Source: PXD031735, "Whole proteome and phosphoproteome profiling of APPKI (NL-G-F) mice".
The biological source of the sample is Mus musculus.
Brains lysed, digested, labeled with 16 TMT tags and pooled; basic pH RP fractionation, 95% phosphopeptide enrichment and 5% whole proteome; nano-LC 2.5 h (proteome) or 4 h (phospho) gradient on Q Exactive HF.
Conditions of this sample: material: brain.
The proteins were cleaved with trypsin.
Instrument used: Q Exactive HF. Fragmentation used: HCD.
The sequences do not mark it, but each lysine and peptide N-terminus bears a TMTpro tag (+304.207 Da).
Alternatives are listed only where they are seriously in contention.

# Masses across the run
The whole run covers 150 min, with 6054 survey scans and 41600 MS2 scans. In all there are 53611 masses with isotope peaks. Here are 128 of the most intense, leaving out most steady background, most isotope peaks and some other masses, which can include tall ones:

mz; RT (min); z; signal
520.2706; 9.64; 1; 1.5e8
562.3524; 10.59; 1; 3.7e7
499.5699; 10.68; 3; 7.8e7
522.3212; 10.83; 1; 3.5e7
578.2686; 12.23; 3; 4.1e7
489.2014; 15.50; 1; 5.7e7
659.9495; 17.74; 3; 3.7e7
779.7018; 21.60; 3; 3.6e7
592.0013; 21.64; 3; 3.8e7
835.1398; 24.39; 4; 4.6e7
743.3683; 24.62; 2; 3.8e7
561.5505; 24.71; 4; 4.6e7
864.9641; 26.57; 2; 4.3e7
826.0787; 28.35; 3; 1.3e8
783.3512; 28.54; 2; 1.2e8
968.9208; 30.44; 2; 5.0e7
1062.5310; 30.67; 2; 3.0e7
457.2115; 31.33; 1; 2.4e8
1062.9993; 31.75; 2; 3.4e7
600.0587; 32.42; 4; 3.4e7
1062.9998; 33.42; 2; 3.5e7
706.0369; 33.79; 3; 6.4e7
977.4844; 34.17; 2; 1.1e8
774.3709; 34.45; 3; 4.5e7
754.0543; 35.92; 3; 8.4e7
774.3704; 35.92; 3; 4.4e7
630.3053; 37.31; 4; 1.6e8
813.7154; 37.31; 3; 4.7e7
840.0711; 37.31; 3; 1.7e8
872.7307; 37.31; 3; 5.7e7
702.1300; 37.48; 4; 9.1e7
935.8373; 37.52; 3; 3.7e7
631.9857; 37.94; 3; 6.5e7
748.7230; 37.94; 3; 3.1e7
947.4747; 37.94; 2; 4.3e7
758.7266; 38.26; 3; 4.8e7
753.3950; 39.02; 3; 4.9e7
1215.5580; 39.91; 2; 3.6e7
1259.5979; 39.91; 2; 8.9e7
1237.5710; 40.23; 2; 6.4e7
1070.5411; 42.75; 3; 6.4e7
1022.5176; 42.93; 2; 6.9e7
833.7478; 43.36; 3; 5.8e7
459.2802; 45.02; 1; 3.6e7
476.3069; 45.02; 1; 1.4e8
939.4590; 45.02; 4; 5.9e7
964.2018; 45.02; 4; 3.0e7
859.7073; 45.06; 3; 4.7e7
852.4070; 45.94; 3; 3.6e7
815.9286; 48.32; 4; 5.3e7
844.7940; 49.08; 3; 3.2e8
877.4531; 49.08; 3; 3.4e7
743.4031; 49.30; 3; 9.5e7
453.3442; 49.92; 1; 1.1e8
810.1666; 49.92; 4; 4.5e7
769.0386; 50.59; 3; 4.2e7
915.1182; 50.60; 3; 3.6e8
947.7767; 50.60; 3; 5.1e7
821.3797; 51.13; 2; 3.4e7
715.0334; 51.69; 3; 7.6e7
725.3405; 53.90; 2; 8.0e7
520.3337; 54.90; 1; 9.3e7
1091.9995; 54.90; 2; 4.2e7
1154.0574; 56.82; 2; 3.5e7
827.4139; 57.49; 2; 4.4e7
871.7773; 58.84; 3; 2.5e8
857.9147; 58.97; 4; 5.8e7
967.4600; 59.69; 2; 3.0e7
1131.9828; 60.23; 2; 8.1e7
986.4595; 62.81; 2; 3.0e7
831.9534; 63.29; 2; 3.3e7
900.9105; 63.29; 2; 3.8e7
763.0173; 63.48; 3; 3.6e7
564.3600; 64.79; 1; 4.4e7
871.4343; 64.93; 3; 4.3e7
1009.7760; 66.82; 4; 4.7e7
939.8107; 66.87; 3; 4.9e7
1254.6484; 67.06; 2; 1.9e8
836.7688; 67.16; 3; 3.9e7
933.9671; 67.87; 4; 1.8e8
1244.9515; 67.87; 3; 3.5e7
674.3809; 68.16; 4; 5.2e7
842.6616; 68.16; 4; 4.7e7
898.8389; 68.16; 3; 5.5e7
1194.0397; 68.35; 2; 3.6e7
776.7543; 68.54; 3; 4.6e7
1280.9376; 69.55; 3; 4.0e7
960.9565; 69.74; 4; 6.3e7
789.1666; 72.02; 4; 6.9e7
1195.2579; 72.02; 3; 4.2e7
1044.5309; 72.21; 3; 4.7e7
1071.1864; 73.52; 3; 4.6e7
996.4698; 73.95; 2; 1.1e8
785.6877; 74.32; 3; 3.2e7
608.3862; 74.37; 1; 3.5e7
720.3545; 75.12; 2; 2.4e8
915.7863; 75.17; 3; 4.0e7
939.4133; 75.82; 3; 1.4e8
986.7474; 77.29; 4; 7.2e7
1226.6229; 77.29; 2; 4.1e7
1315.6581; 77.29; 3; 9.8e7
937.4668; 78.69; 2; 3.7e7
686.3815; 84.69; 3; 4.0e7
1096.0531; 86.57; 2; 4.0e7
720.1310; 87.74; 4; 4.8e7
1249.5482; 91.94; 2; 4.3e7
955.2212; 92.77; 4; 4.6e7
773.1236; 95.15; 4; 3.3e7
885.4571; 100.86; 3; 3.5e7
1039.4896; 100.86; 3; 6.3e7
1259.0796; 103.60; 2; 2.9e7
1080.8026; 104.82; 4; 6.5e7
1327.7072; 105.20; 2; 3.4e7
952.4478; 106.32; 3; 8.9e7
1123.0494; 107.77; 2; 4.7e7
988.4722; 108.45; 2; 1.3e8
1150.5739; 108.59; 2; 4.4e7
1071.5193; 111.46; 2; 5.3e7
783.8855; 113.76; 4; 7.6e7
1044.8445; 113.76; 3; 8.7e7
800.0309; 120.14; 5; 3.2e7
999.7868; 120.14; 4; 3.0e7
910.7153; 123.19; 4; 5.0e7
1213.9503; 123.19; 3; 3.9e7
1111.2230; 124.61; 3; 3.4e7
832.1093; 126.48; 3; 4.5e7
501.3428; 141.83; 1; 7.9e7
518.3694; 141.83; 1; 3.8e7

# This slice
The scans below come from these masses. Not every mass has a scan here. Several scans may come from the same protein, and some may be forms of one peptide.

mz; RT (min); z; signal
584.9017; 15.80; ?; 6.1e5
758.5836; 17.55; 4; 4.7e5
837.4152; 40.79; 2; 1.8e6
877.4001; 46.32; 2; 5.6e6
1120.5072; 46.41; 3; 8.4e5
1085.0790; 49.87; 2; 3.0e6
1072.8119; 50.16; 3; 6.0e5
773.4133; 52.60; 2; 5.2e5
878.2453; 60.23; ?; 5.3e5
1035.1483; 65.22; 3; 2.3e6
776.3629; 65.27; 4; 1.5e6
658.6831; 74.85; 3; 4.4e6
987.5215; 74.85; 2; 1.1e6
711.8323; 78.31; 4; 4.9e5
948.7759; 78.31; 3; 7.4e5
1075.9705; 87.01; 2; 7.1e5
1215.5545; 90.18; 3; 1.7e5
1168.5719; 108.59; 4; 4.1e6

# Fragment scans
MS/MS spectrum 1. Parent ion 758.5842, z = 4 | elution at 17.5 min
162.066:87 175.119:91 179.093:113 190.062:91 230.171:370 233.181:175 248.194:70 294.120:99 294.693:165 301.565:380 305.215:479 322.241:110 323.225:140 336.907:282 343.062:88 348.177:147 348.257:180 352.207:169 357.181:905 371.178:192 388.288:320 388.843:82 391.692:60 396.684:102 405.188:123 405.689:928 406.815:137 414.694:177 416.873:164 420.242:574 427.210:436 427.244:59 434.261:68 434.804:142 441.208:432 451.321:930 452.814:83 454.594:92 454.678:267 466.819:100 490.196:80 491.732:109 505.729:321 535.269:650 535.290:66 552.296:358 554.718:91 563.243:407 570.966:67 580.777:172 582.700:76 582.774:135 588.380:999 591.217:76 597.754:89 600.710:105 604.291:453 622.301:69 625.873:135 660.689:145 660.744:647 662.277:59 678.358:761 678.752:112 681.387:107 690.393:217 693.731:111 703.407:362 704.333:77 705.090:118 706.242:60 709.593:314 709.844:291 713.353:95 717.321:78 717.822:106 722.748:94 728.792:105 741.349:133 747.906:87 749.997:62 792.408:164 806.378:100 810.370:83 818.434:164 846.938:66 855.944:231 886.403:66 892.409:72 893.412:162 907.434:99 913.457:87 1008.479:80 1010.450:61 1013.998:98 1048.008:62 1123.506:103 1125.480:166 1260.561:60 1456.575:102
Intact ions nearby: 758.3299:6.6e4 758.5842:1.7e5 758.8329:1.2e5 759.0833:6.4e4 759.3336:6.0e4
Matched peaks: 294.693 y2^2; 305.215 tag ion; 352.207 y3^2; 371.178 b4-H3PO4^2; 420.242 b1; 451.321 y1; 454.678 b5-H3PO4^2; 490.196 b6-H3PO4^2; 535.269 b2; 554.718 b7-H3PO4^2; 570.966 y9^3; 588.380 y2; 604.291 b3-H3PO4; 625.873 y5^2; 681.387 y6-H2O^2; 690.393 y6^2; 703.407 y3; 741.349 b4-H3PO4; 747.906 y7^2; 792.408 int DEKD; 818.434 y4; 846.938 y9-H2O^2; 855.944 y9^2; 913.457 y10^2; 1048.008 y13-H3PO4^2
Call: DDS[+79.9663]HS[+79.9663]AEDSEDEKDDHK
ID confidence: near certain, 99%
Source protein: Nuclear ubiquitous casein and cyclin-dependent kinase substrate 1 (Nucks1, Q80XU3)

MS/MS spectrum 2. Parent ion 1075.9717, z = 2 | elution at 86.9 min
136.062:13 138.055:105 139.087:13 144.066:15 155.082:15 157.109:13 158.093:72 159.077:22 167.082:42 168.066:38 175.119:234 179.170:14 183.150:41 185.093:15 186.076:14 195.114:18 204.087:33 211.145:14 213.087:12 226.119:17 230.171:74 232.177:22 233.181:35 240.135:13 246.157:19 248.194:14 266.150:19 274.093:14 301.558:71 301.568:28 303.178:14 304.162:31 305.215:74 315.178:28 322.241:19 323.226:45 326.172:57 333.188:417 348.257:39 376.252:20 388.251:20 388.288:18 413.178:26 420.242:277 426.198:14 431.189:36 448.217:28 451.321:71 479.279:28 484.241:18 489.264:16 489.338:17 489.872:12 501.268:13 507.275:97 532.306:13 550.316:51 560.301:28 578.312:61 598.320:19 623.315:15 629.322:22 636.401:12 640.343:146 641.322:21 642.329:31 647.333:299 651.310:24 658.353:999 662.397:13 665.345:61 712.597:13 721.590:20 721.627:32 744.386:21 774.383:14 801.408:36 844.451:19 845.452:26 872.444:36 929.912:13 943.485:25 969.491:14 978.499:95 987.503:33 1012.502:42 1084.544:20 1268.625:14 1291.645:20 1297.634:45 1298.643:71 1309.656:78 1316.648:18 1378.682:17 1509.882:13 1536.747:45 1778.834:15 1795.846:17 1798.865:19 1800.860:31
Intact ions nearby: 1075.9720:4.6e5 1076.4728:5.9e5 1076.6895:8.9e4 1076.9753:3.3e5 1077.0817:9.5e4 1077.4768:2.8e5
Matched peaks: 155.082 int PG; 157.109 y1-H2O; 158.093 y1-NH3; 159.077 int SA; 175.119 y1; 183.150 int PL-CO; 185.093 int DP-CO; 211.145 int PL; 213.087 int DP; 226.119 int PGA; 246.157 y2; 305.215 tag ion; 315.178 y3-H2O; 326.172 int LDP; 333.188 y3; 420.242 b1; 431.189 y4-NH3; 448.217 y4; 479.279 a2; 484.241 int PLDSA; 489.264 b2-H2O; 507.275 b2; 550.316 a3; 560.301 b3-H2O; 578.312 b3; 640.343 y6-H2O; 641.322 y6-NH3; 647.333 b4-H3PO4; 658.353 y6; 744.386 b5-H3PO4; 801.408 b6-H3PO4; 872.444 b7-H3PO4; 943.485 y9; 1012.502 y10-H3PO4
Call: DSAS[+79.9663]PGAAS[+79.9663]GLDPLDSAR
ID confidence: near certain, 99%
Source protein: Potassium/sodium hyperpolarization-activated cyclic nucleotide-gated channel 2 (Hcn2, O88703)

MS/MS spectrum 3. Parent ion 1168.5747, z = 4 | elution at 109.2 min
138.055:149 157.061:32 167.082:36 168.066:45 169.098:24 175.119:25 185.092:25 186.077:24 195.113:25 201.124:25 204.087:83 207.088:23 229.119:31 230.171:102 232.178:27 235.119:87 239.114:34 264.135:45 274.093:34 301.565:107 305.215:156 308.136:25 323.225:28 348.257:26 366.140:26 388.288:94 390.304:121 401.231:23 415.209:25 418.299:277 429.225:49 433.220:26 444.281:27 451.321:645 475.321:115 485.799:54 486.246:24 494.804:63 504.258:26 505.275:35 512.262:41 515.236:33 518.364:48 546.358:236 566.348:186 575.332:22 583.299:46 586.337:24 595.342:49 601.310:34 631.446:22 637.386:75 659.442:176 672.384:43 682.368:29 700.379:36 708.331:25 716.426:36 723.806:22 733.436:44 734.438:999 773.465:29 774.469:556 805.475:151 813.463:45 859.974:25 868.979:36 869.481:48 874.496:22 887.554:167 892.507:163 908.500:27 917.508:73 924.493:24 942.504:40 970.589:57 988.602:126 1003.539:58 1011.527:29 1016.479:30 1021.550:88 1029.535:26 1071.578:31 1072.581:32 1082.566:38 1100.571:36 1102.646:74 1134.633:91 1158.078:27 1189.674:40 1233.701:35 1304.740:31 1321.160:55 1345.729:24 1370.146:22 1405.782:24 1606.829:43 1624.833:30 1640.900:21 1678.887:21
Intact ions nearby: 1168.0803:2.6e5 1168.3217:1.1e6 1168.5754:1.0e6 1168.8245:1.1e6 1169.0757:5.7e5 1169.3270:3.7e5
Matched peaks: 167.082 int SP-H2O; 169.098 int PA; 185.092 int SP; 195.113 int PP; 201.124 int LD-CO; 229.119 int LD; 235.119 int PH; 239.114 int TH; 305.215 tag ion; 390.304 a1; 418.299 b1; 429.225 int PPPH; 433.220 int PPHT; 451.321 y1; 475.321 b2; 504.258 int PPHTA; 518.364 a3; 546.358 b3; 566.348 y2; 601.310 int PPPHTA; 631.446 a4; 637.386 y3; 659.442 b4; 716.426 y4-H2O; 734.438 y4; 774.469 b5; 805.475 y5; 859.974 y14-H2O^2; 868.979 y14^2; 869.481 y14^2 iso1; 874.496 y6-H2O; 887.554 b6; 892.507 y6; 908.500 y15-H2O^2; 917.508 y15^2; 970.589 b7-H2O; 988.602 b7; 1003.539 y7-H2O; 1021.550 y7; 1071.578 y19-H3PO4^2; 1102.646 b8; 1134.633 y8; 1189.674 b9; 1233.701 y9; 1304.740 y10; 1345.729 b11-H2O; 1405.782 y11; 1606.829 b14-H2O; 1624.833 b14
Call: IGALDLTNSSSSSSPTTTTHS[+79.9663]PAAS[+79.9663]PPPHTAVLESAPADK with an M+2 precursor
ID confidence: long shot, 30%
Not ruled out: IGALDLTNSSSSSS[+79.9663]PTTTTHSPAAS[+79.9663]PPPHTAVLESAPADK with an M+2 precursor [long shot, 10%]; IGALDLTNSSSSSSPT[+79.9663]TTTHSPAAS[+79.9663]PPPHTAVLESAPADK with an M+2 precursor [long shot, 5%]
The doubt is over which residue is modified.
Source protein: Ras-specific guanine nucleotide-releasing factor 2 (Rasgrf2, P70392), if the peptide is right

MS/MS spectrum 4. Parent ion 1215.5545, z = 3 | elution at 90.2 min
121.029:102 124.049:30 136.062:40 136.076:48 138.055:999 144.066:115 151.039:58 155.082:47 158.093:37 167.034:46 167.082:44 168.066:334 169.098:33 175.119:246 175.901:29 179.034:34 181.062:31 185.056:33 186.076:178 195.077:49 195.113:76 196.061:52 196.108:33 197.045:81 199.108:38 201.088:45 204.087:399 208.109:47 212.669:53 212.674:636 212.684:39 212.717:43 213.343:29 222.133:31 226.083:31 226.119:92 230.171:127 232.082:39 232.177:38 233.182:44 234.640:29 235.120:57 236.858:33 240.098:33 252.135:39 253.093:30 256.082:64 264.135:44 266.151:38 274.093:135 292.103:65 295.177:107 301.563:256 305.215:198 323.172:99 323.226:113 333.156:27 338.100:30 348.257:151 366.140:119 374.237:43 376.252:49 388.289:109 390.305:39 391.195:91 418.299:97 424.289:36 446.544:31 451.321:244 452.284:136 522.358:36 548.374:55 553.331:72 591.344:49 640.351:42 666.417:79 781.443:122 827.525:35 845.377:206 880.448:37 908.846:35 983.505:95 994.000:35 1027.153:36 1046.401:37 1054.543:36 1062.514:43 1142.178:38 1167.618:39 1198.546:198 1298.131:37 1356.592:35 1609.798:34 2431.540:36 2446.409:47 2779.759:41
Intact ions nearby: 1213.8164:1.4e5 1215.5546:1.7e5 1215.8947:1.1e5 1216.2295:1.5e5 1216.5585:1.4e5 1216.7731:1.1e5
Matched peaks: 158.093 y1-NH3; 175.119 y1; 305.215 tag ion; 391.195 y3; 424.289 a1; 452.284 b1; 553.331 b2; 666.417 b3; 781.443 b4; 845.377 y9; 880.448 y14^2; 983.505 b6; 1054.543 b7; 1167.618 b8; 1198.546 y12
Call: FTIDSDAIS[+79.9663]ASS[+79.9663]PEKEPQQPAGGGDTDR
ID confidence: toss-up, 45%
Not ruled out: FTIDSDAISAS[+79.9663]S[+79.9663]PEKEPQQPAGGGDTDR [long shot, 25%]; FTIDSDAIS[+79.9663]AS[+79.9663]SPEKEPQQPAGGGDTDR [long shot, 20%]
The doubt is over which residue is modified.
Source protein: Rho guanine nucleotide exchange factor TIAM1 (Tiam1, Q60610)

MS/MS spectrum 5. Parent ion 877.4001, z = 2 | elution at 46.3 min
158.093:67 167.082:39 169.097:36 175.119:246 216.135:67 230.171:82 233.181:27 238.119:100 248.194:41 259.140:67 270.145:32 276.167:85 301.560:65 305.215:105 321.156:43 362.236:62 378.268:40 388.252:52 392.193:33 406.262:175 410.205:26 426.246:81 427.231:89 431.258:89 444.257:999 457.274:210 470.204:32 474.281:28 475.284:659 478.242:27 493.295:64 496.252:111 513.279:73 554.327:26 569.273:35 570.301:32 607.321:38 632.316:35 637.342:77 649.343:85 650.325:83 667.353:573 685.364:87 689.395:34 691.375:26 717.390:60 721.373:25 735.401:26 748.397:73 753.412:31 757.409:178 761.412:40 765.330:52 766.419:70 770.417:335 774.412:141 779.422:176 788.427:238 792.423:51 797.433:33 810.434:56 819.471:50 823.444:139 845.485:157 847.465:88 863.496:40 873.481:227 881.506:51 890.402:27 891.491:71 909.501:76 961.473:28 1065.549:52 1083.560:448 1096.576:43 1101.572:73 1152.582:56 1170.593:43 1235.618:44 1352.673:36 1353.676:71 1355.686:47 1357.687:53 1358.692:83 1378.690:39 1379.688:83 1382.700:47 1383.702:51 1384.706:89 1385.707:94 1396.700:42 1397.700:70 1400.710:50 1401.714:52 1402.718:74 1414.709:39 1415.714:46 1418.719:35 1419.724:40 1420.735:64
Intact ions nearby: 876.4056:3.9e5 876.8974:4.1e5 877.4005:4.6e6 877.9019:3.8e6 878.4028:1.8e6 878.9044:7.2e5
Matched peaks: 158.093 y1-NH3; 169.097 int PA; 175.119 y1; 259.140 y2-NH3; 270.145 int PAT; 276.167 y2; 305.215 tag ion; 378.268 a1; 406.262 b1; 426.246 y4-H2O; 427.231 y4-NH3; 444.257 y4; 475.284 b2-H3PO4; 513.279 y5-H3PO4; 570.301 y6-H3PO4; 667.353 y7-H3PO4; 735.401 b4-H3PO4; 765.330 y7; 766.419 y8-H3PO4; 792.423 b5-H3PO4; 823.444 y9-H3PO4; 890.402 b5; 891.491 b6-H3PO4; 1083.560 y11-H3PO4
Call: TS[+79.9663]PYGVPGS[+79.9663]PATR
ID confidence: near certain, 98%
Source protein: Potassium/sodium hyperpolarization-activated cyclic nucleotide-gated channel 2 (Hcn2, O88703)

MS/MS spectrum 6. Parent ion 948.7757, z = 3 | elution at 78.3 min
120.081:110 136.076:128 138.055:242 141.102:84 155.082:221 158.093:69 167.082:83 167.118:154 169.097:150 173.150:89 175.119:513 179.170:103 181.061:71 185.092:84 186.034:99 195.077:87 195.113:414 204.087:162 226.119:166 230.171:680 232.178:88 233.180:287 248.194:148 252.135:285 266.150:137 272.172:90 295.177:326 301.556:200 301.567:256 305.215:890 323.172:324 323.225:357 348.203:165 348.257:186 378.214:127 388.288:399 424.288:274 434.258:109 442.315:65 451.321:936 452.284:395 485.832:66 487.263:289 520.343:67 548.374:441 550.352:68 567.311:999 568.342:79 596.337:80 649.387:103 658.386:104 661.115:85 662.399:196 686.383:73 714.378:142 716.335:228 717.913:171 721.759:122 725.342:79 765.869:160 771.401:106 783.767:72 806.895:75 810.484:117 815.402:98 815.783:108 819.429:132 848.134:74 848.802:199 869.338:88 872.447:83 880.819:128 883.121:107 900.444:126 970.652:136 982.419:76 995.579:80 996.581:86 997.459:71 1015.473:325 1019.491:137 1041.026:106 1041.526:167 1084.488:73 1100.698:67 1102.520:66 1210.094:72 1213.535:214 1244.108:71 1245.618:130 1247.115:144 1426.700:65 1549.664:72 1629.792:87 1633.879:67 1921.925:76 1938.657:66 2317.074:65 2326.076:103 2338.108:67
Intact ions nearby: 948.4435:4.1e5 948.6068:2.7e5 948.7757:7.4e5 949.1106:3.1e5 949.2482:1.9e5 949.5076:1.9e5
Matched peaks: 120.081 immonium F; 305.215 tag ion; 424.288 a1; 442.315 y2^2; 451.321 y1; 452.284 b1; 485.832 y3^2; 550.352 y4^2; 567.311 b2; 649.387 y6-H3PO4^2; 686.383 a3; 714.378 b3; 717.913 y7-H3PO4^2; 771.401 b4; 872.447 a5; 900.444 b5; 970.652 y3; 997.459 b6-H2O; 1015.473 b6; 1084.488 b7-H3PO4; 1213.535 b8-H3PO4
Call: FDFGEDS[+79.9663]EHS[+79.9663]EESKK with an M+1 precursor
ID confidence: near certain, 99%
Source protein: SR-related and CTD-associated factor 8 (Scaf8, Q6DID3)

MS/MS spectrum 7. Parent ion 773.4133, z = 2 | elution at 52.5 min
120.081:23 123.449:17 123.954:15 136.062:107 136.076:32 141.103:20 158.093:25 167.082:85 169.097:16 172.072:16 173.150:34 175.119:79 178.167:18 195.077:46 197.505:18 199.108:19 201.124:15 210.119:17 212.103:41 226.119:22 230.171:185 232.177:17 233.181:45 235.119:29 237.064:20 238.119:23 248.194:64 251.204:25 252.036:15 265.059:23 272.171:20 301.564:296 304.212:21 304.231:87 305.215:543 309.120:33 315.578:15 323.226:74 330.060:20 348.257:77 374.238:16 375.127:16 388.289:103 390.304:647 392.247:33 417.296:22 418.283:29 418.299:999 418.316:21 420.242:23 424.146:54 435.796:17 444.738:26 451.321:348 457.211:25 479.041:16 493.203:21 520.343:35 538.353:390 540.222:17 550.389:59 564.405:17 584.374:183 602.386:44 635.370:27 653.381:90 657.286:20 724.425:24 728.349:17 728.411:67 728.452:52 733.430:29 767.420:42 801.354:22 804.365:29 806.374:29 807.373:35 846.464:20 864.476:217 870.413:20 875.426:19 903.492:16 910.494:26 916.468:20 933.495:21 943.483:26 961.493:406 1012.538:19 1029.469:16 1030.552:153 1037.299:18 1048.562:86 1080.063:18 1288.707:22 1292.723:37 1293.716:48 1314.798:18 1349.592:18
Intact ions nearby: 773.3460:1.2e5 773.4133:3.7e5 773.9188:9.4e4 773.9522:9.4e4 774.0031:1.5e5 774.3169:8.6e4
Matched peaks: 212.103 int PN; 237.064 int PS[+79.9663]-CO; 265.059 int PS[+79.9663]; 305.215 tag ion; 390.304 a1; 418.299 b1; 451.321 y1; 520.343 y2-H2O; 538.353 y2; 584.374 b3-H3PO4; 635.370 y3-H2O; 653.381 y3; 724.425 parent-H3PO4^2; 767.420 y4; 846.464 y5-H2O; 864.476 y5; 910.494 b6-H3PO4; 933.495 y6-H3PO4; 1030.552 y7-H3PO4
Call: LPS[+79.9663]PNDSK
ID confidence: near certain, 99%
Source protein: Receptor tyrosine-protein kinase erbB-4 (Erbb4, Q61527)

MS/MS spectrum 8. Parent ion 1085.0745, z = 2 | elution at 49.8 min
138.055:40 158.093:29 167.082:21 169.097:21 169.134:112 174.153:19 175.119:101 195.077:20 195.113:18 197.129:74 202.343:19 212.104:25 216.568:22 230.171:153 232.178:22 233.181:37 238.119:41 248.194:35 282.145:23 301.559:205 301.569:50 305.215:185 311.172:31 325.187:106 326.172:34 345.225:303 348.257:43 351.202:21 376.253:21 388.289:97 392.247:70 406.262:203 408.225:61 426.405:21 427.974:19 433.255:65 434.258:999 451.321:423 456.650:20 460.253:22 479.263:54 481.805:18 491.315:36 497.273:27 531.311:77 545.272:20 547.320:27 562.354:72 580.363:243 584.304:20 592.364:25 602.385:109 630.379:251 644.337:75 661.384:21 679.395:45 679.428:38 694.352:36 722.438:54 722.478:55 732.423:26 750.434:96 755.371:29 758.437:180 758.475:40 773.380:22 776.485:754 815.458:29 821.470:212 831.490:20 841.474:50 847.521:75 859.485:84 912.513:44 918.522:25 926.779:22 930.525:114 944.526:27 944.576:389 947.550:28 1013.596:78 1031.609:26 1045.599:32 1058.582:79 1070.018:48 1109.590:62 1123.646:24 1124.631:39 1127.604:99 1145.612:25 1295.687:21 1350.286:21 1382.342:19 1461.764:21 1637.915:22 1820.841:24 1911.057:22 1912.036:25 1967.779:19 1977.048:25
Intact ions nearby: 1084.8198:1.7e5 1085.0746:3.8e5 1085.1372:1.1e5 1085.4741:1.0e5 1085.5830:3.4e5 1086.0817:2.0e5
Matched peaks: 169.097 int PA; 169.134 int PV-CO; 197.129 int PV; 305.215 tag ion; 325.187 int PVQ; 326.172 int PVE; 406.262 a1; 434.258 b1; 451.321 y1; 497.273 int PVQTA; 531.311 b2; 562.354 y2-H2O; 580.363 y2; 602.385 a3; 630.379 b3; 679.428 y3; 758.437 b4; 758.475 y4-H2O; 776.485 y4; 831.490 a5; 841.474 b5-H2O; 847.521 y5; 859.485 b5; 912.513 b6-H2O; 930.525 b6; 944.576 y6; 1013.596 y7-H3PO4; 1058.582 b7; 1127.604 b8-H3PO4; 1295.687 b10-H3PO4; 1637.915 y13-H3PO4
Call: EPVQTAQS[+79.9663]PAPVEK
ID confidence: near certain, 99%
Source protein: SR-related and CTD-associated factor 8 (Scaf8, Q6DID3)

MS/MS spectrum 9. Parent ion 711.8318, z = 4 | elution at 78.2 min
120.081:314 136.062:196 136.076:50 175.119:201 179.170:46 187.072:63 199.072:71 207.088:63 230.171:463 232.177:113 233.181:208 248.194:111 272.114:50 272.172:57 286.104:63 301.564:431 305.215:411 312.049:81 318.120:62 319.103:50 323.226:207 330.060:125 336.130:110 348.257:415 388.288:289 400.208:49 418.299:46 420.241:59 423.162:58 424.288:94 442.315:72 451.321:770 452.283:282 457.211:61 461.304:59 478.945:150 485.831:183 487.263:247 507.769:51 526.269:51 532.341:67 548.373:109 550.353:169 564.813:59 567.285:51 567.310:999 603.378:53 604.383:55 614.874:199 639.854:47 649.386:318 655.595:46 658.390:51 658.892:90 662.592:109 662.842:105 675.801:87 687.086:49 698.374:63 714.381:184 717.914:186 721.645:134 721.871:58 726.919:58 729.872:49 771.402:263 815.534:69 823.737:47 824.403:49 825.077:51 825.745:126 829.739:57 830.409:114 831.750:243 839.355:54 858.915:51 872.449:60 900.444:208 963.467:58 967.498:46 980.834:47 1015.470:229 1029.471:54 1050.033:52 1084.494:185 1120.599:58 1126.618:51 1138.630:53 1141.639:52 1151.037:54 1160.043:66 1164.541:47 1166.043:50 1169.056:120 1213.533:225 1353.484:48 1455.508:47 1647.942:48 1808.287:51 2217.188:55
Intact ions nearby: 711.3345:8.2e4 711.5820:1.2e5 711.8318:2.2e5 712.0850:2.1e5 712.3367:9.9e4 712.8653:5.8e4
Matched peaks: 120.081 immonium F; 305.215 tag ion; 424.288 a1; 442.315 y2^2; 451.321 y1; 452.283 b1; 485.831 y3^2; 550.353 y4^2; 567.310 b2; 614.874 y5^2; 649.386 y6-H3PO4^2; 675.801 b9-H3PO4^2; 687.086 parent-H3PO4^4; 698.374 y6^2; 714.381 b3; 717.914 y7-H3PO4^2; 771.402 b4; 872.449 a5; 900.444 b5; 1015.470 b6; 1084.494 b7-H3PO4; 1213.533 b8-H3PO4
Call: FDFGEDS[+79.9663]EHS[+79.9663]EESKK with an M+1 precursor
ID confidence: near certain, 99%
Source protein: SR-related and CTD-associated factor 8 (Scaf8, Q6DID3)

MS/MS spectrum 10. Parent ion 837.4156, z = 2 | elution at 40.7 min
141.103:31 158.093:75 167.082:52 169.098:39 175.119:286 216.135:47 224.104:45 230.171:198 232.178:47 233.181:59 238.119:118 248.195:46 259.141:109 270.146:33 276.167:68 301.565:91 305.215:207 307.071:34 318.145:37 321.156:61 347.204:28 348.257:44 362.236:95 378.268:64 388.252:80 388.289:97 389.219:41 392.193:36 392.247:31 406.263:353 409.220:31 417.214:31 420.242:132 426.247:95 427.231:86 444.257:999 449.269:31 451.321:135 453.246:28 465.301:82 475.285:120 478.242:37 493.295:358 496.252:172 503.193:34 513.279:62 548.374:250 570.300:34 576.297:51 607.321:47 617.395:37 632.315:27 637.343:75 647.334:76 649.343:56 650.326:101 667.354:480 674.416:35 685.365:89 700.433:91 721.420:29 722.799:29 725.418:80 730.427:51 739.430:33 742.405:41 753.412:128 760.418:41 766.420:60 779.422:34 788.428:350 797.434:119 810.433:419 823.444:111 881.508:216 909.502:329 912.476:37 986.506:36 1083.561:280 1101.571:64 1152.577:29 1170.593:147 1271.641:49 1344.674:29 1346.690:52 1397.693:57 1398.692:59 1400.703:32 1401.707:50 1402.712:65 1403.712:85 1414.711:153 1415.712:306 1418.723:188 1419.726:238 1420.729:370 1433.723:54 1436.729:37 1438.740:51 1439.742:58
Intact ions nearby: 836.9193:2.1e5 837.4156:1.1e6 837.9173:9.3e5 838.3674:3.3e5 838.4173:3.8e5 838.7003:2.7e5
Against scan 5, this peptide measures about 79.97 Da lighter. Shared peaks include that scan's b1, y1, y2 and y4. Shifted by that mass: scan 5's b5 to 810.433.
Matched peaks: 141.103 int PA-CO; 158.093 y1-NH3; 169.098 int PA; 175.119 y1; 259.141 y2-NH3; 270.146 int PAT; 276.167 y2; 305.215 tag ion; 318.145 int PYG; 347.204 y3; 378.268 a1; 406.263 b1; 417.214 int PYGV; 426.247 y4-H2O; 427.231 y4-NH3; 444.257 y4; 465.301 a2; 475.285 b2-H2O; 493.295 b2; 513.279 y5-H3PO4; 570.300 y6-H3PO4; 667.354 y7-H3PO4; 725.418 a4; 753.412 b4; 766.420 y8-H3PO4; 788.428 parent-H3PO4^2; 810.433 b5; 823.444 y9-H3PO4; 881.508 a6; 909.502 b6; 986.506 y10-H3PO4; 1083.561 y11-H3PO4; 1170.593 y12-H3PO4
Call: TSPYGVPGS[+79.9663]PATR
ID confidence: near certain, 99%
Source protein: Potassium/sodium hyperpolarization-activated cyclic nucleotide-gated channel 2 (Hcn2, O88703)

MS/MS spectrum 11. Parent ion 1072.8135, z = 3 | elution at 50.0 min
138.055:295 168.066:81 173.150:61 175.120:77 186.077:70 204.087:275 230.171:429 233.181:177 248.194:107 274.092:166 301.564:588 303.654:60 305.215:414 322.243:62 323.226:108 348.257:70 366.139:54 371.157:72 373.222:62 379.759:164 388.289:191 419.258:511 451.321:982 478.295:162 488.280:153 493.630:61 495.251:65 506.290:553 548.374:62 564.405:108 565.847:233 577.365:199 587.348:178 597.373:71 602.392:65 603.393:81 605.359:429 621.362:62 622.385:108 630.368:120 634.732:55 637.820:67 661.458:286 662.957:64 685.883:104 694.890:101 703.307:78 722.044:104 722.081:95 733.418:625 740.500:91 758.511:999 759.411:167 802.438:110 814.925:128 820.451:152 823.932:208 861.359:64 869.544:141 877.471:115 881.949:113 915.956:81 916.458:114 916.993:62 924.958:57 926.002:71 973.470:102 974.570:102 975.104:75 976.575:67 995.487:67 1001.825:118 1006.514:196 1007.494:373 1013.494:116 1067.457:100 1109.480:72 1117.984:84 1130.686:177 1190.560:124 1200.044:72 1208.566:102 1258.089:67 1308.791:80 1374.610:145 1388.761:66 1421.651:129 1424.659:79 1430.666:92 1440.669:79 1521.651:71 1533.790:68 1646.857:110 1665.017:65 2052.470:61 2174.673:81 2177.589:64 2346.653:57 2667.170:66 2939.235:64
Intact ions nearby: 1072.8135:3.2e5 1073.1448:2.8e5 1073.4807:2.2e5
Matched peaks: 305.215 tag ion; 379.759 y4^2; 419.258 b1; 451.321 y1; 478.295 a2; 488.280 b2-H2O; 506.290 b2; 564.405 y2; 565.847 y7^2; 577.365 a3; 587.348 b3-H2O; 605.359 b3; 621.362 y8-H2O^2; 630.368 y8^2; 661.458 y3; 685.883 y9-H2O^2; 694.890 y9^2; 733.418 b4; 740.500 y4-H2O; 758.511 y4; 759.411 y10^2; 802.438 b5-H2O; 814.925 y11-H2O^2; 820.451 b5; 823.932 y11^2; 869.544 y5-H2O; 877.471 b6; 915.956 y13-H3PO4^2; 916.458 y13-H3PO4^2 iso1; 973.470 y14-H3PO4^2; 1006.514 b7; 1130.686 y7; 1190.560 b9-H3PO4; 1388.761 y9; 1646.857 y11
Call: NSVQSGES[+79.9663]DS[+79.9663]DEEEESREPPIK
ID confidence: near certain, 99%
Source protein: E3 ubiquitin-protein ligase MYCBP2 (Mycbp2, Q7TPH6)

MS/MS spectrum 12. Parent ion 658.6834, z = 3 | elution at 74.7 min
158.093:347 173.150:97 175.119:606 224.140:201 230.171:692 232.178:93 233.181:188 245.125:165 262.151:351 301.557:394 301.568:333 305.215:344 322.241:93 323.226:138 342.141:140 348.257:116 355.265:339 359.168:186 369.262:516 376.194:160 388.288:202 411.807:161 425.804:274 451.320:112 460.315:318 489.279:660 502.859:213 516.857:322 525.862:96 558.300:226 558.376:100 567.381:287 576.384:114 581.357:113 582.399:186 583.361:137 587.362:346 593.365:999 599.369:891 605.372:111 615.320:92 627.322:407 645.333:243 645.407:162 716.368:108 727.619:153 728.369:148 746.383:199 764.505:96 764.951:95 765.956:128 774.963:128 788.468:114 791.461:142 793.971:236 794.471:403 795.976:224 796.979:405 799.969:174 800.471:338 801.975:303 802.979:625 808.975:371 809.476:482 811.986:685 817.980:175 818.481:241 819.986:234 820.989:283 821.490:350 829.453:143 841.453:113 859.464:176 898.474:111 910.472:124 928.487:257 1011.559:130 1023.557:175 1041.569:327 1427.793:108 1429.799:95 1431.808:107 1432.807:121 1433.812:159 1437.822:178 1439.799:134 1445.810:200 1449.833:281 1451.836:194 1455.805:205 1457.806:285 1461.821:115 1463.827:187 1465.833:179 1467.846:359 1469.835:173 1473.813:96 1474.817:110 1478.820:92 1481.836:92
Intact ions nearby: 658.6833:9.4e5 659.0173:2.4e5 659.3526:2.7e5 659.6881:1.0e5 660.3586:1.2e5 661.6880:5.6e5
Matched peaks: 158.093 y1-NH3; 175.119 y1; 245.125 y2-NH3; 262.151 y2; 305.215 tag ion; 359.168 y3-NH3; 369.262 b1^2; 376.194 y3; 425.804 b2^2; 460.315 b3-H3PO4^2; 489.279 y4; 516.857 b4-H3PO4^2; 558.300 y5-H3PO4; 567.381 b5-H3PO4^2; 645.333 y6-H3PO4; 746.383 y7-H3PO4; 859.464 y8-H3PO4
Call: KLS[+79.9663]LTSS[+79.9663]LNSR
ID confidence: very likely, 90%
Not ruled out: KLS[+79.9663]LTS[+79.9663]SLNSR [long shot, 5%]
The doubt is over which residue is modified.
Source protein: Ras-specific guanine nucleotide-releasing factor 2 (Rasgrf2, P70392)

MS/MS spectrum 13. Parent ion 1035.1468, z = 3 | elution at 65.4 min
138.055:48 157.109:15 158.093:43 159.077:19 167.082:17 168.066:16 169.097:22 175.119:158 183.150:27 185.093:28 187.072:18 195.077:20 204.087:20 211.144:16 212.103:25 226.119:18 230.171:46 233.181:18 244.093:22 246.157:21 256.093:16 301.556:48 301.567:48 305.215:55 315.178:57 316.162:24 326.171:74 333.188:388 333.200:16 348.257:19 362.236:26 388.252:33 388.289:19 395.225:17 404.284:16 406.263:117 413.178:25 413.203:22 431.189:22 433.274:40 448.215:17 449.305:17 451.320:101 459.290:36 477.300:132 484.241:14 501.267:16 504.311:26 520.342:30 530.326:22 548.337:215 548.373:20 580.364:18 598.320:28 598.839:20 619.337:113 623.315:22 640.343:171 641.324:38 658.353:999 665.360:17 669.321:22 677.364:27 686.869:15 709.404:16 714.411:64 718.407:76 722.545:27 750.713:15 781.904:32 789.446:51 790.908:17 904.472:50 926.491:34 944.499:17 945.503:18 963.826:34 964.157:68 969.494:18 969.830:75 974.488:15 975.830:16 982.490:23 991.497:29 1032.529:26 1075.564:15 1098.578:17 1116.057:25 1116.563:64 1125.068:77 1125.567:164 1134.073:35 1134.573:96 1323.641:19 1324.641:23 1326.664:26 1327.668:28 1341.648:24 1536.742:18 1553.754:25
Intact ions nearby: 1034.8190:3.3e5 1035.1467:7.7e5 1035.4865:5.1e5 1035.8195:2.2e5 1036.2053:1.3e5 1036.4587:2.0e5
Matched peaks: 157.109 y1-H2O; 158.093 y1-NH3; 159.077 int SA; 169.097 int AP; 175.119 y1; 183.150 int PL-CO; 211.144 int PL; 226.119 int PGA; 246.157 y2; 305.215 tag ion; 315.178 y3-H2O; 316.162 y3-NH3; 326.171 int LDP; 333.188 y3; 406.263 b1; 413.203 int PLDS; 431.189 y4-NH3; 448.215 y4; 449.305 a2; 459.290 b2-H2O; 477.300 b2; 484.241 int PLDSA; 520.342 a3; 530.326 b3-H2O; 548.337 b3; 640.343 y6-H2O; 641.324 y6-NH3; 658.353 y6; 677.364 b10-H3PO4^2; 714.411 b5-H3PO4; 926.491 b7-H3PO4; 1326.664 y14; 1327.668 y14 iso1; 1553.754 y17-H3PO4
Call: TAAPS[+79.9663]PDRRDSAS[+79.9663]PGAASGLDPLDSAR with an M+1 precursor
ID confidence: likely, 70%
Not ruled out: TAAPS[+79.9663]PDRRDS[+79.9663]ASPGAASGLDPLDSAR with an M+1 precursor [long shot, 15%]
The doubt is over which residue is modified.
Source protein: Potassium/sodium hyperpolarization-activated cyclic nucleotide-gated channel 2 (Hcn2, O88703)

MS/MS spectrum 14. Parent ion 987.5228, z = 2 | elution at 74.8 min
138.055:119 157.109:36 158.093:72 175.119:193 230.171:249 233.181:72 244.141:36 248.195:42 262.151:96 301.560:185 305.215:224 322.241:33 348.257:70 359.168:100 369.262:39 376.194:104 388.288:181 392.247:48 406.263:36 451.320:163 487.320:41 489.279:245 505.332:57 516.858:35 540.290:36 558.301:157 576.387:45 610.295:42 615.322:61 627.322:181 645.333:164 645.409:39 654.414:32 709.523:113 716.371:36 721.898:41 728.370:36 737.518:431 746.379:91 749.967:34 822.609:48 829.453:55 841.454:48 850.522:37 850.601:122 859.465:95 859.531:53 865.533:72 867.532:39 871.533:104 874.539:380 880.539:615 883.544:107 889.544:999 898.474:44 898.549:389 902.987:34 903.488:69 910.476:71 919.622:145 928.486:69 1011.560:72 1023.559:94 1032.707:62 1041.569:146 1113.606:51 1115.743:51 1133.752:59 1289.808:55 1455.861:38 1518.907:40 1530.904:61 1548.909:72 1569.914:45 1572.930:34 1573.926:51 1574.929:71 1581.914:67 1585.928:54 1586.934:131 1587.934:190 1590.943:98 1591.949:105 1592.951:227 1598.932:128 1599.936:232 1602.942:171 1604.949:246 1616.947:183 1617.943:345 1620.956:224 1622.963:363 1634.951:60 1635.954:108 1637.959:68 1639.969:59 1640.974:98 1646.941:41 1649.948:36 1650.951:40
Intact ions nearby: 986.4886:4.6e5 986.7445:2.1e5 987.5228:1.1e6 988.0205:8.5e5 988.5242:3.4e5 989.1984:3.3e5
Same neutral mass as scan 12, at another charge and at about the same time. The peaks in common include scan 12's y1, y2, y3 and y4.
Matched peaks: 157.109 y1-H2O; 158.093 y1-NH3; 175.119 y1; 244.141 y2-H2O; 262.151 y2; 305.215 tag ion; 359.168 y3-NH3; 376.194 y3; 489.279 y4; 558.301 y5-H3PO4; 645.333 y6-H3PO4; 709.523 a1; 737.518 b1; 746.379 y7-H3PO4; 822.609 a2; 850.601 b2; 859.465 y8-H3PO4; 919.622 b3-H3PO4; 1032.707 b4-H3PO4; 1133.752 b5-H3PO4
Call: KLS[+79.9663]LTSS[+79.9663]LNSR
ID confidence: very likely, 95%
Source protein: Ras-specific guanine nucleotide-releasing factor 2 (Rasgrf2, P70392)

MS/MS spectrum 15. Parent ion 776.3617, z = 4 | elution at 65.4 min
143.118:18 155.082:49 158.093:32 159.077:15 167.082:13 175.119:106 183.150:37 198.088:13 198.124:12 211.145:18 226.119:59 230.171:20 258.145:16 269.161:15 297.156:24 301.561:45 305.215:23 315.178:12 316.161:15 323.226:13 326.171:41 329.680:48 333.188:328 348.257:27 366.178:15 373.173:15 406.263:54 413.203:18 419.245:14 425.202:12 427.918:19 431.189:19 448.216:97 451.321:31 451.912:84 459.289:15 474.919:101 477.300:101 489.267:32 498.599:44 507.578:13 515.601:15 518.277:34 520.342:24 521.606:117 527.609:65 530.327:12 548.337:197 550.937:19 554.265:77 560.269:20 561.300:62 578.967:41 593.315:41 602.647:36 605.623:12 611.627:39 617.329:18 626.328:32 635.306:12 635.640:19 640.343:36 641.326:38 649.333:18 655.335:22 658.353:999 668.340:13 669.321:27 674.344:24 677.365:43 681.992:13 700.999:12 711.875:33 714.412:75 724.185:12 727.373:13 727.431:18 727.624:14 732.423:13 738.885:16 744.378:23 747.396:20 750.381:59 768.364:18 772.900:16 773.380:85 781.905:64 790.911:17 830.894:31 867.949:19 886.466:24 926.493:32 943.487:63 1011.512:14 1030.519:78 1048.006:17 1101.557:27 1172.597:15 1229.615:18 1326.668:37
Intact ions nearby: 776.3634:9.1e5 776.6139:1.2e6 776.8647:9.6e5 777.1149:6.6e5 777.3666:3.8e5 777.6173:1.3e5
Relative to scan 2, this peptide measures about 951.49 Da heavier. Shared peaks include scan 2's y1, y3, y4, y6 and y9.
Matched peaks: 155.082 int PG; 158.093 y1-NH3; 159.077 int SA; 175.119 y1; 183.150 int PL-CO; 211.145 int PL; 226.119 int PGA; 258.145 int SGL; 297.156 int PGAA; 305.215 tag ion; 315.178 y3-H2O; 316.161 y3-NH3; 326.171 int LDP; 329.680 y6^2; 333.188 y3; 373.173 int SGLD; 406.263 b1; 413.203 int PLDS; 431.189 y4-NH3; 448.216 y4; 459.289 b2-H2O; 477.300 b2; 520.342 a3; 530.327 b3-H2O; 548.337 b3; 561.300 y5; 640.343 y6-H2O; 641.326 y6-NH3; 658.353 y6; 677.365 b10-H3PO4^2; 714.412 b5-H3PO4; 773.380 y7; 886.466 y8; 926.493 b7-H3PO4; 943.487 y9; 1030.519 y10; 1101.557 y11; 1172.597 y12; 1229.615 y13; 1326.668 y14
Call: TAAPS[+79.9663]PDRRDSAS[+79.9663]PGAASGLDPLDSAR
ID confidence: likely, 70%
Not ruled out: TAAPS[+79.9663]PDRRDS[+79.9663]ASPGAASGLDPLDSAR [long shot, 20%]
The doubt is over which residue is modified.
Source protein: Potassium/sodium hyperpolarization-activated cyclic nucleotide-gated channel 2 (Hcn2, O88703)

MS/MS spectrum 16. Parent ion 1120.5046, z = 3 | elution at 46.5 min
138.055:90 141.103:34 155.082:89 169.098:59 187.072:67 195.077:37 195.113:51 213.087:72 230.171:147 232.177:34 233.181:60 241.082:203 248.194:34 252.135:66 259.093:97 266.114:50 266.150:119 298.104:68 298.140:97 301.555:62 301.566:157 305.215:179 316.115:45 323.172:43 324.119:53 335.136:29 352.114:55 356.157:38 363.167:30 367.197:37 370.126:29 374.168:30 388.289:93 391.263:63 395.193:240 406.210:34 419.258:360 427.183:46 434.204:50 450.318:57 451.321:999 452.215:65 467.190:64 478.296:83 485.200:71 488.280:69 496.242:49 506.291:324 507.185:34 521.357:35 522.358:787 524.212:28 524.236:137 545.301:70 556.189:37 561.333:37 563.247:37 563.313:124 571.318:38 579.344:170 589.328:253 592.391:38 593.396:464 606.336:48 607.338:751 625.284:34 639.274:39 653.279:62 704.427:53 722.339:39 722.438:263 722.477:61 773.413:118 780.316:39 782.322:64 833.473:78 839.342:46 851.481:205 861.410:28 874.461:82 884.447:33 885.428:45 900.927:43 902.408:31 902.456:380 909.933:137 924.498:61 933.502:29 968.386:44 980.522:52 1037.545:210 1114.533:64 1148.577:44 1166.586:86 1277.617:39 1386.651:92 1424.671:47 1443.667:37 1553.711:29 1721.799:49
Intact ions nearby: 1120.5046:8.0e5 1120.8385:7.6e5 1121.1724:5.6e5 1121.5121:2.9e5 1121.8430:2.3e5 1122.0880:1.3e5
Matched peaks: 141.103 int PA-CO; 155.082 int GP; 169.098 int PA; 187.072 int EG; 195.113 int PP; 213.087 int PD; 241.082 int EE-H2O; 252.135 int GPP; 259.093 int EE; 266.150 int PPA; 298.104 int EEG-H2O; 298.140 int PAE; 305.215 tag ion; 316.115 int EEG; 323.172 int GPPA; 391.263 a1; 395.193 int PPAE; 419.258 b1; 427.183 int PAEE; 451.321 y1; 478.296 a2; 485.200 int PDSGQ; 488.280 b2-H2O; 506.291 b2; 522.358 y2; 524.236 int PPAEE; 579.344 a3; 589.328 b3-H2O; 593.396 y3; 607.338 b3; 653.279 int PPAEEE; 704.427 y4-H2O; 722.438 y4; 773.413 b5-H3PO4; 833.473 y5-H2O; 851.481 y5; 861.410 y13^2; 900.927 y14-H2O^2; 902.456 b6-H3PO4; 909.933 y14^2; 980.522 y6; 1037.545 y7; 1114.533 b8-H3PO4; 1148.577 y8-H2O; 1166.586 y8; 1277.617 y9-H2O; 1386.651 b11-H3PO4; 1424.671 y10; 1443.667 b12-H3PO4; 1553.711 y11; 1721.799 y13
Call: NSTPS[+79.9663]EPDSGQGPPAEEEEGEEEAAK
ID confidence: very likely, 95%
Source protein: Hepatoma-derived growth factor (Hdgf, P51859)

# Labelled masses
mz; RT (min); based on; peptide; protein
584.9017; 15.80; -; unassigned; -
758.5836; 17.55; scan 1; DDS[+79.9663]HS[+79.9663]AEDSEDEKDDHK; Nucks1
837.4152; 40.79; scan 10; TSPYGVPGS[+79.9663]PATR; Hcn2
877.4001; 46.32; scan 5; TS[+79.9663]PYGVPGS[+79.9663]PATR; Hcn2
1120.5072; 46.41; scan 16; NSTPS[+79.9663]EPDSGQGPPAEEEEGEEEAAK; Hdgf
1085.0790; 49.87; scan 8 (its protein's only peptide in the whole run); EPVQTAQS[+79.9663]PAPVEK; Scaf8 (rests on one peptide)
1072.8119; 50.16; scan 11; NSVQSGES[+79.9663]DS[+79.9663]DEEEESREPPIK; Mycbp2
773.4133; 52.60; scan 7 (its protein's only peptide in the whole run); LPS[+79.9663]PNDSK; Erbb4 (rests on one peptide)
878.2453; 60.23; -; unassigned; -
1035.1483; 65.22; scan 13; TAAPS[+79.9663]PDRRDSAS[+79.9663]PGAASGLDPLDSAR with an M+1 precursor (site uncertain); Hcn2
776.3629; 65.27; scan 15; TAAPS[+79.9663]PDRRDSAS[+79.9663]PGAASGLDPLDSAR (site uncertain); Hcn2
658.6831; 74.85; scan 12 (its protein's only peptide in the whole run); KLS[+79.9663]LTSS[+79.9663]LNSR (site uncertain); Rasgrf2 (rests on one peptide)
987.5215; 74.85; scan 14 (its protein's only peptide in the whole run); KLS[+79.9663]LTSS[+79.9663]LNSR; Rasgrf2 (rests on one peptide)
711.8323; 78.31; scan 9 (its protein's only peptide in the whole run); FDFGEDS[+79.9663]EHS[+79.9663]EESKK with an M+1 precursor; Scaf8 (rests on one peptide)
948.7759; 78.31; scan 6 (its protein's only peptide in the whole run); FDFGEDS[+79.9663]EHS[+79.9663]EESKK with an M+1 precursor; Scaf8 (rests on one peptide)
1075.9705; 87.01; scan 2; DSAS[+79.9663]PGAAS[+79.9663]GLDPLDSAR; Hcn2
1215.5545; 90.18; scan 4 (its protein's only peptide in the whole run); FTIDSDAIS[+79.9663]ASS[+79.9663]PEKEPQQPAGGGDTDR (site uncertain); Tiam1 (rests on one peptide)
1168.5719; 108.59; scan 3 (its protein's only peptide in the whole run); IGALDLTNSSSSSSPTTTTHS[+79.9663]PAAS[+79.9663]PPPHTAVLESAPADK with an M+2 precursor (only a guess); Rasgrf2, if the peptide is right (rests on one peptide)

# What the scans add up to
- Scans 2, 5, 10, 13 and 15: 3 peptides of Potassium/sodium hyperpolarization-activated cyclic nucleotide-gated channel 2 (Hcn2, O88703). These scans cover residues 763-775 and 830-856 of its 863 residues.
- Scans 6, 8 and 9: 2 peptides of SR-related and CTD-associated factor 8 (Scaf8, Q6DID3). These scans cover residues 267-281 and 610-623 of its 1268 residues.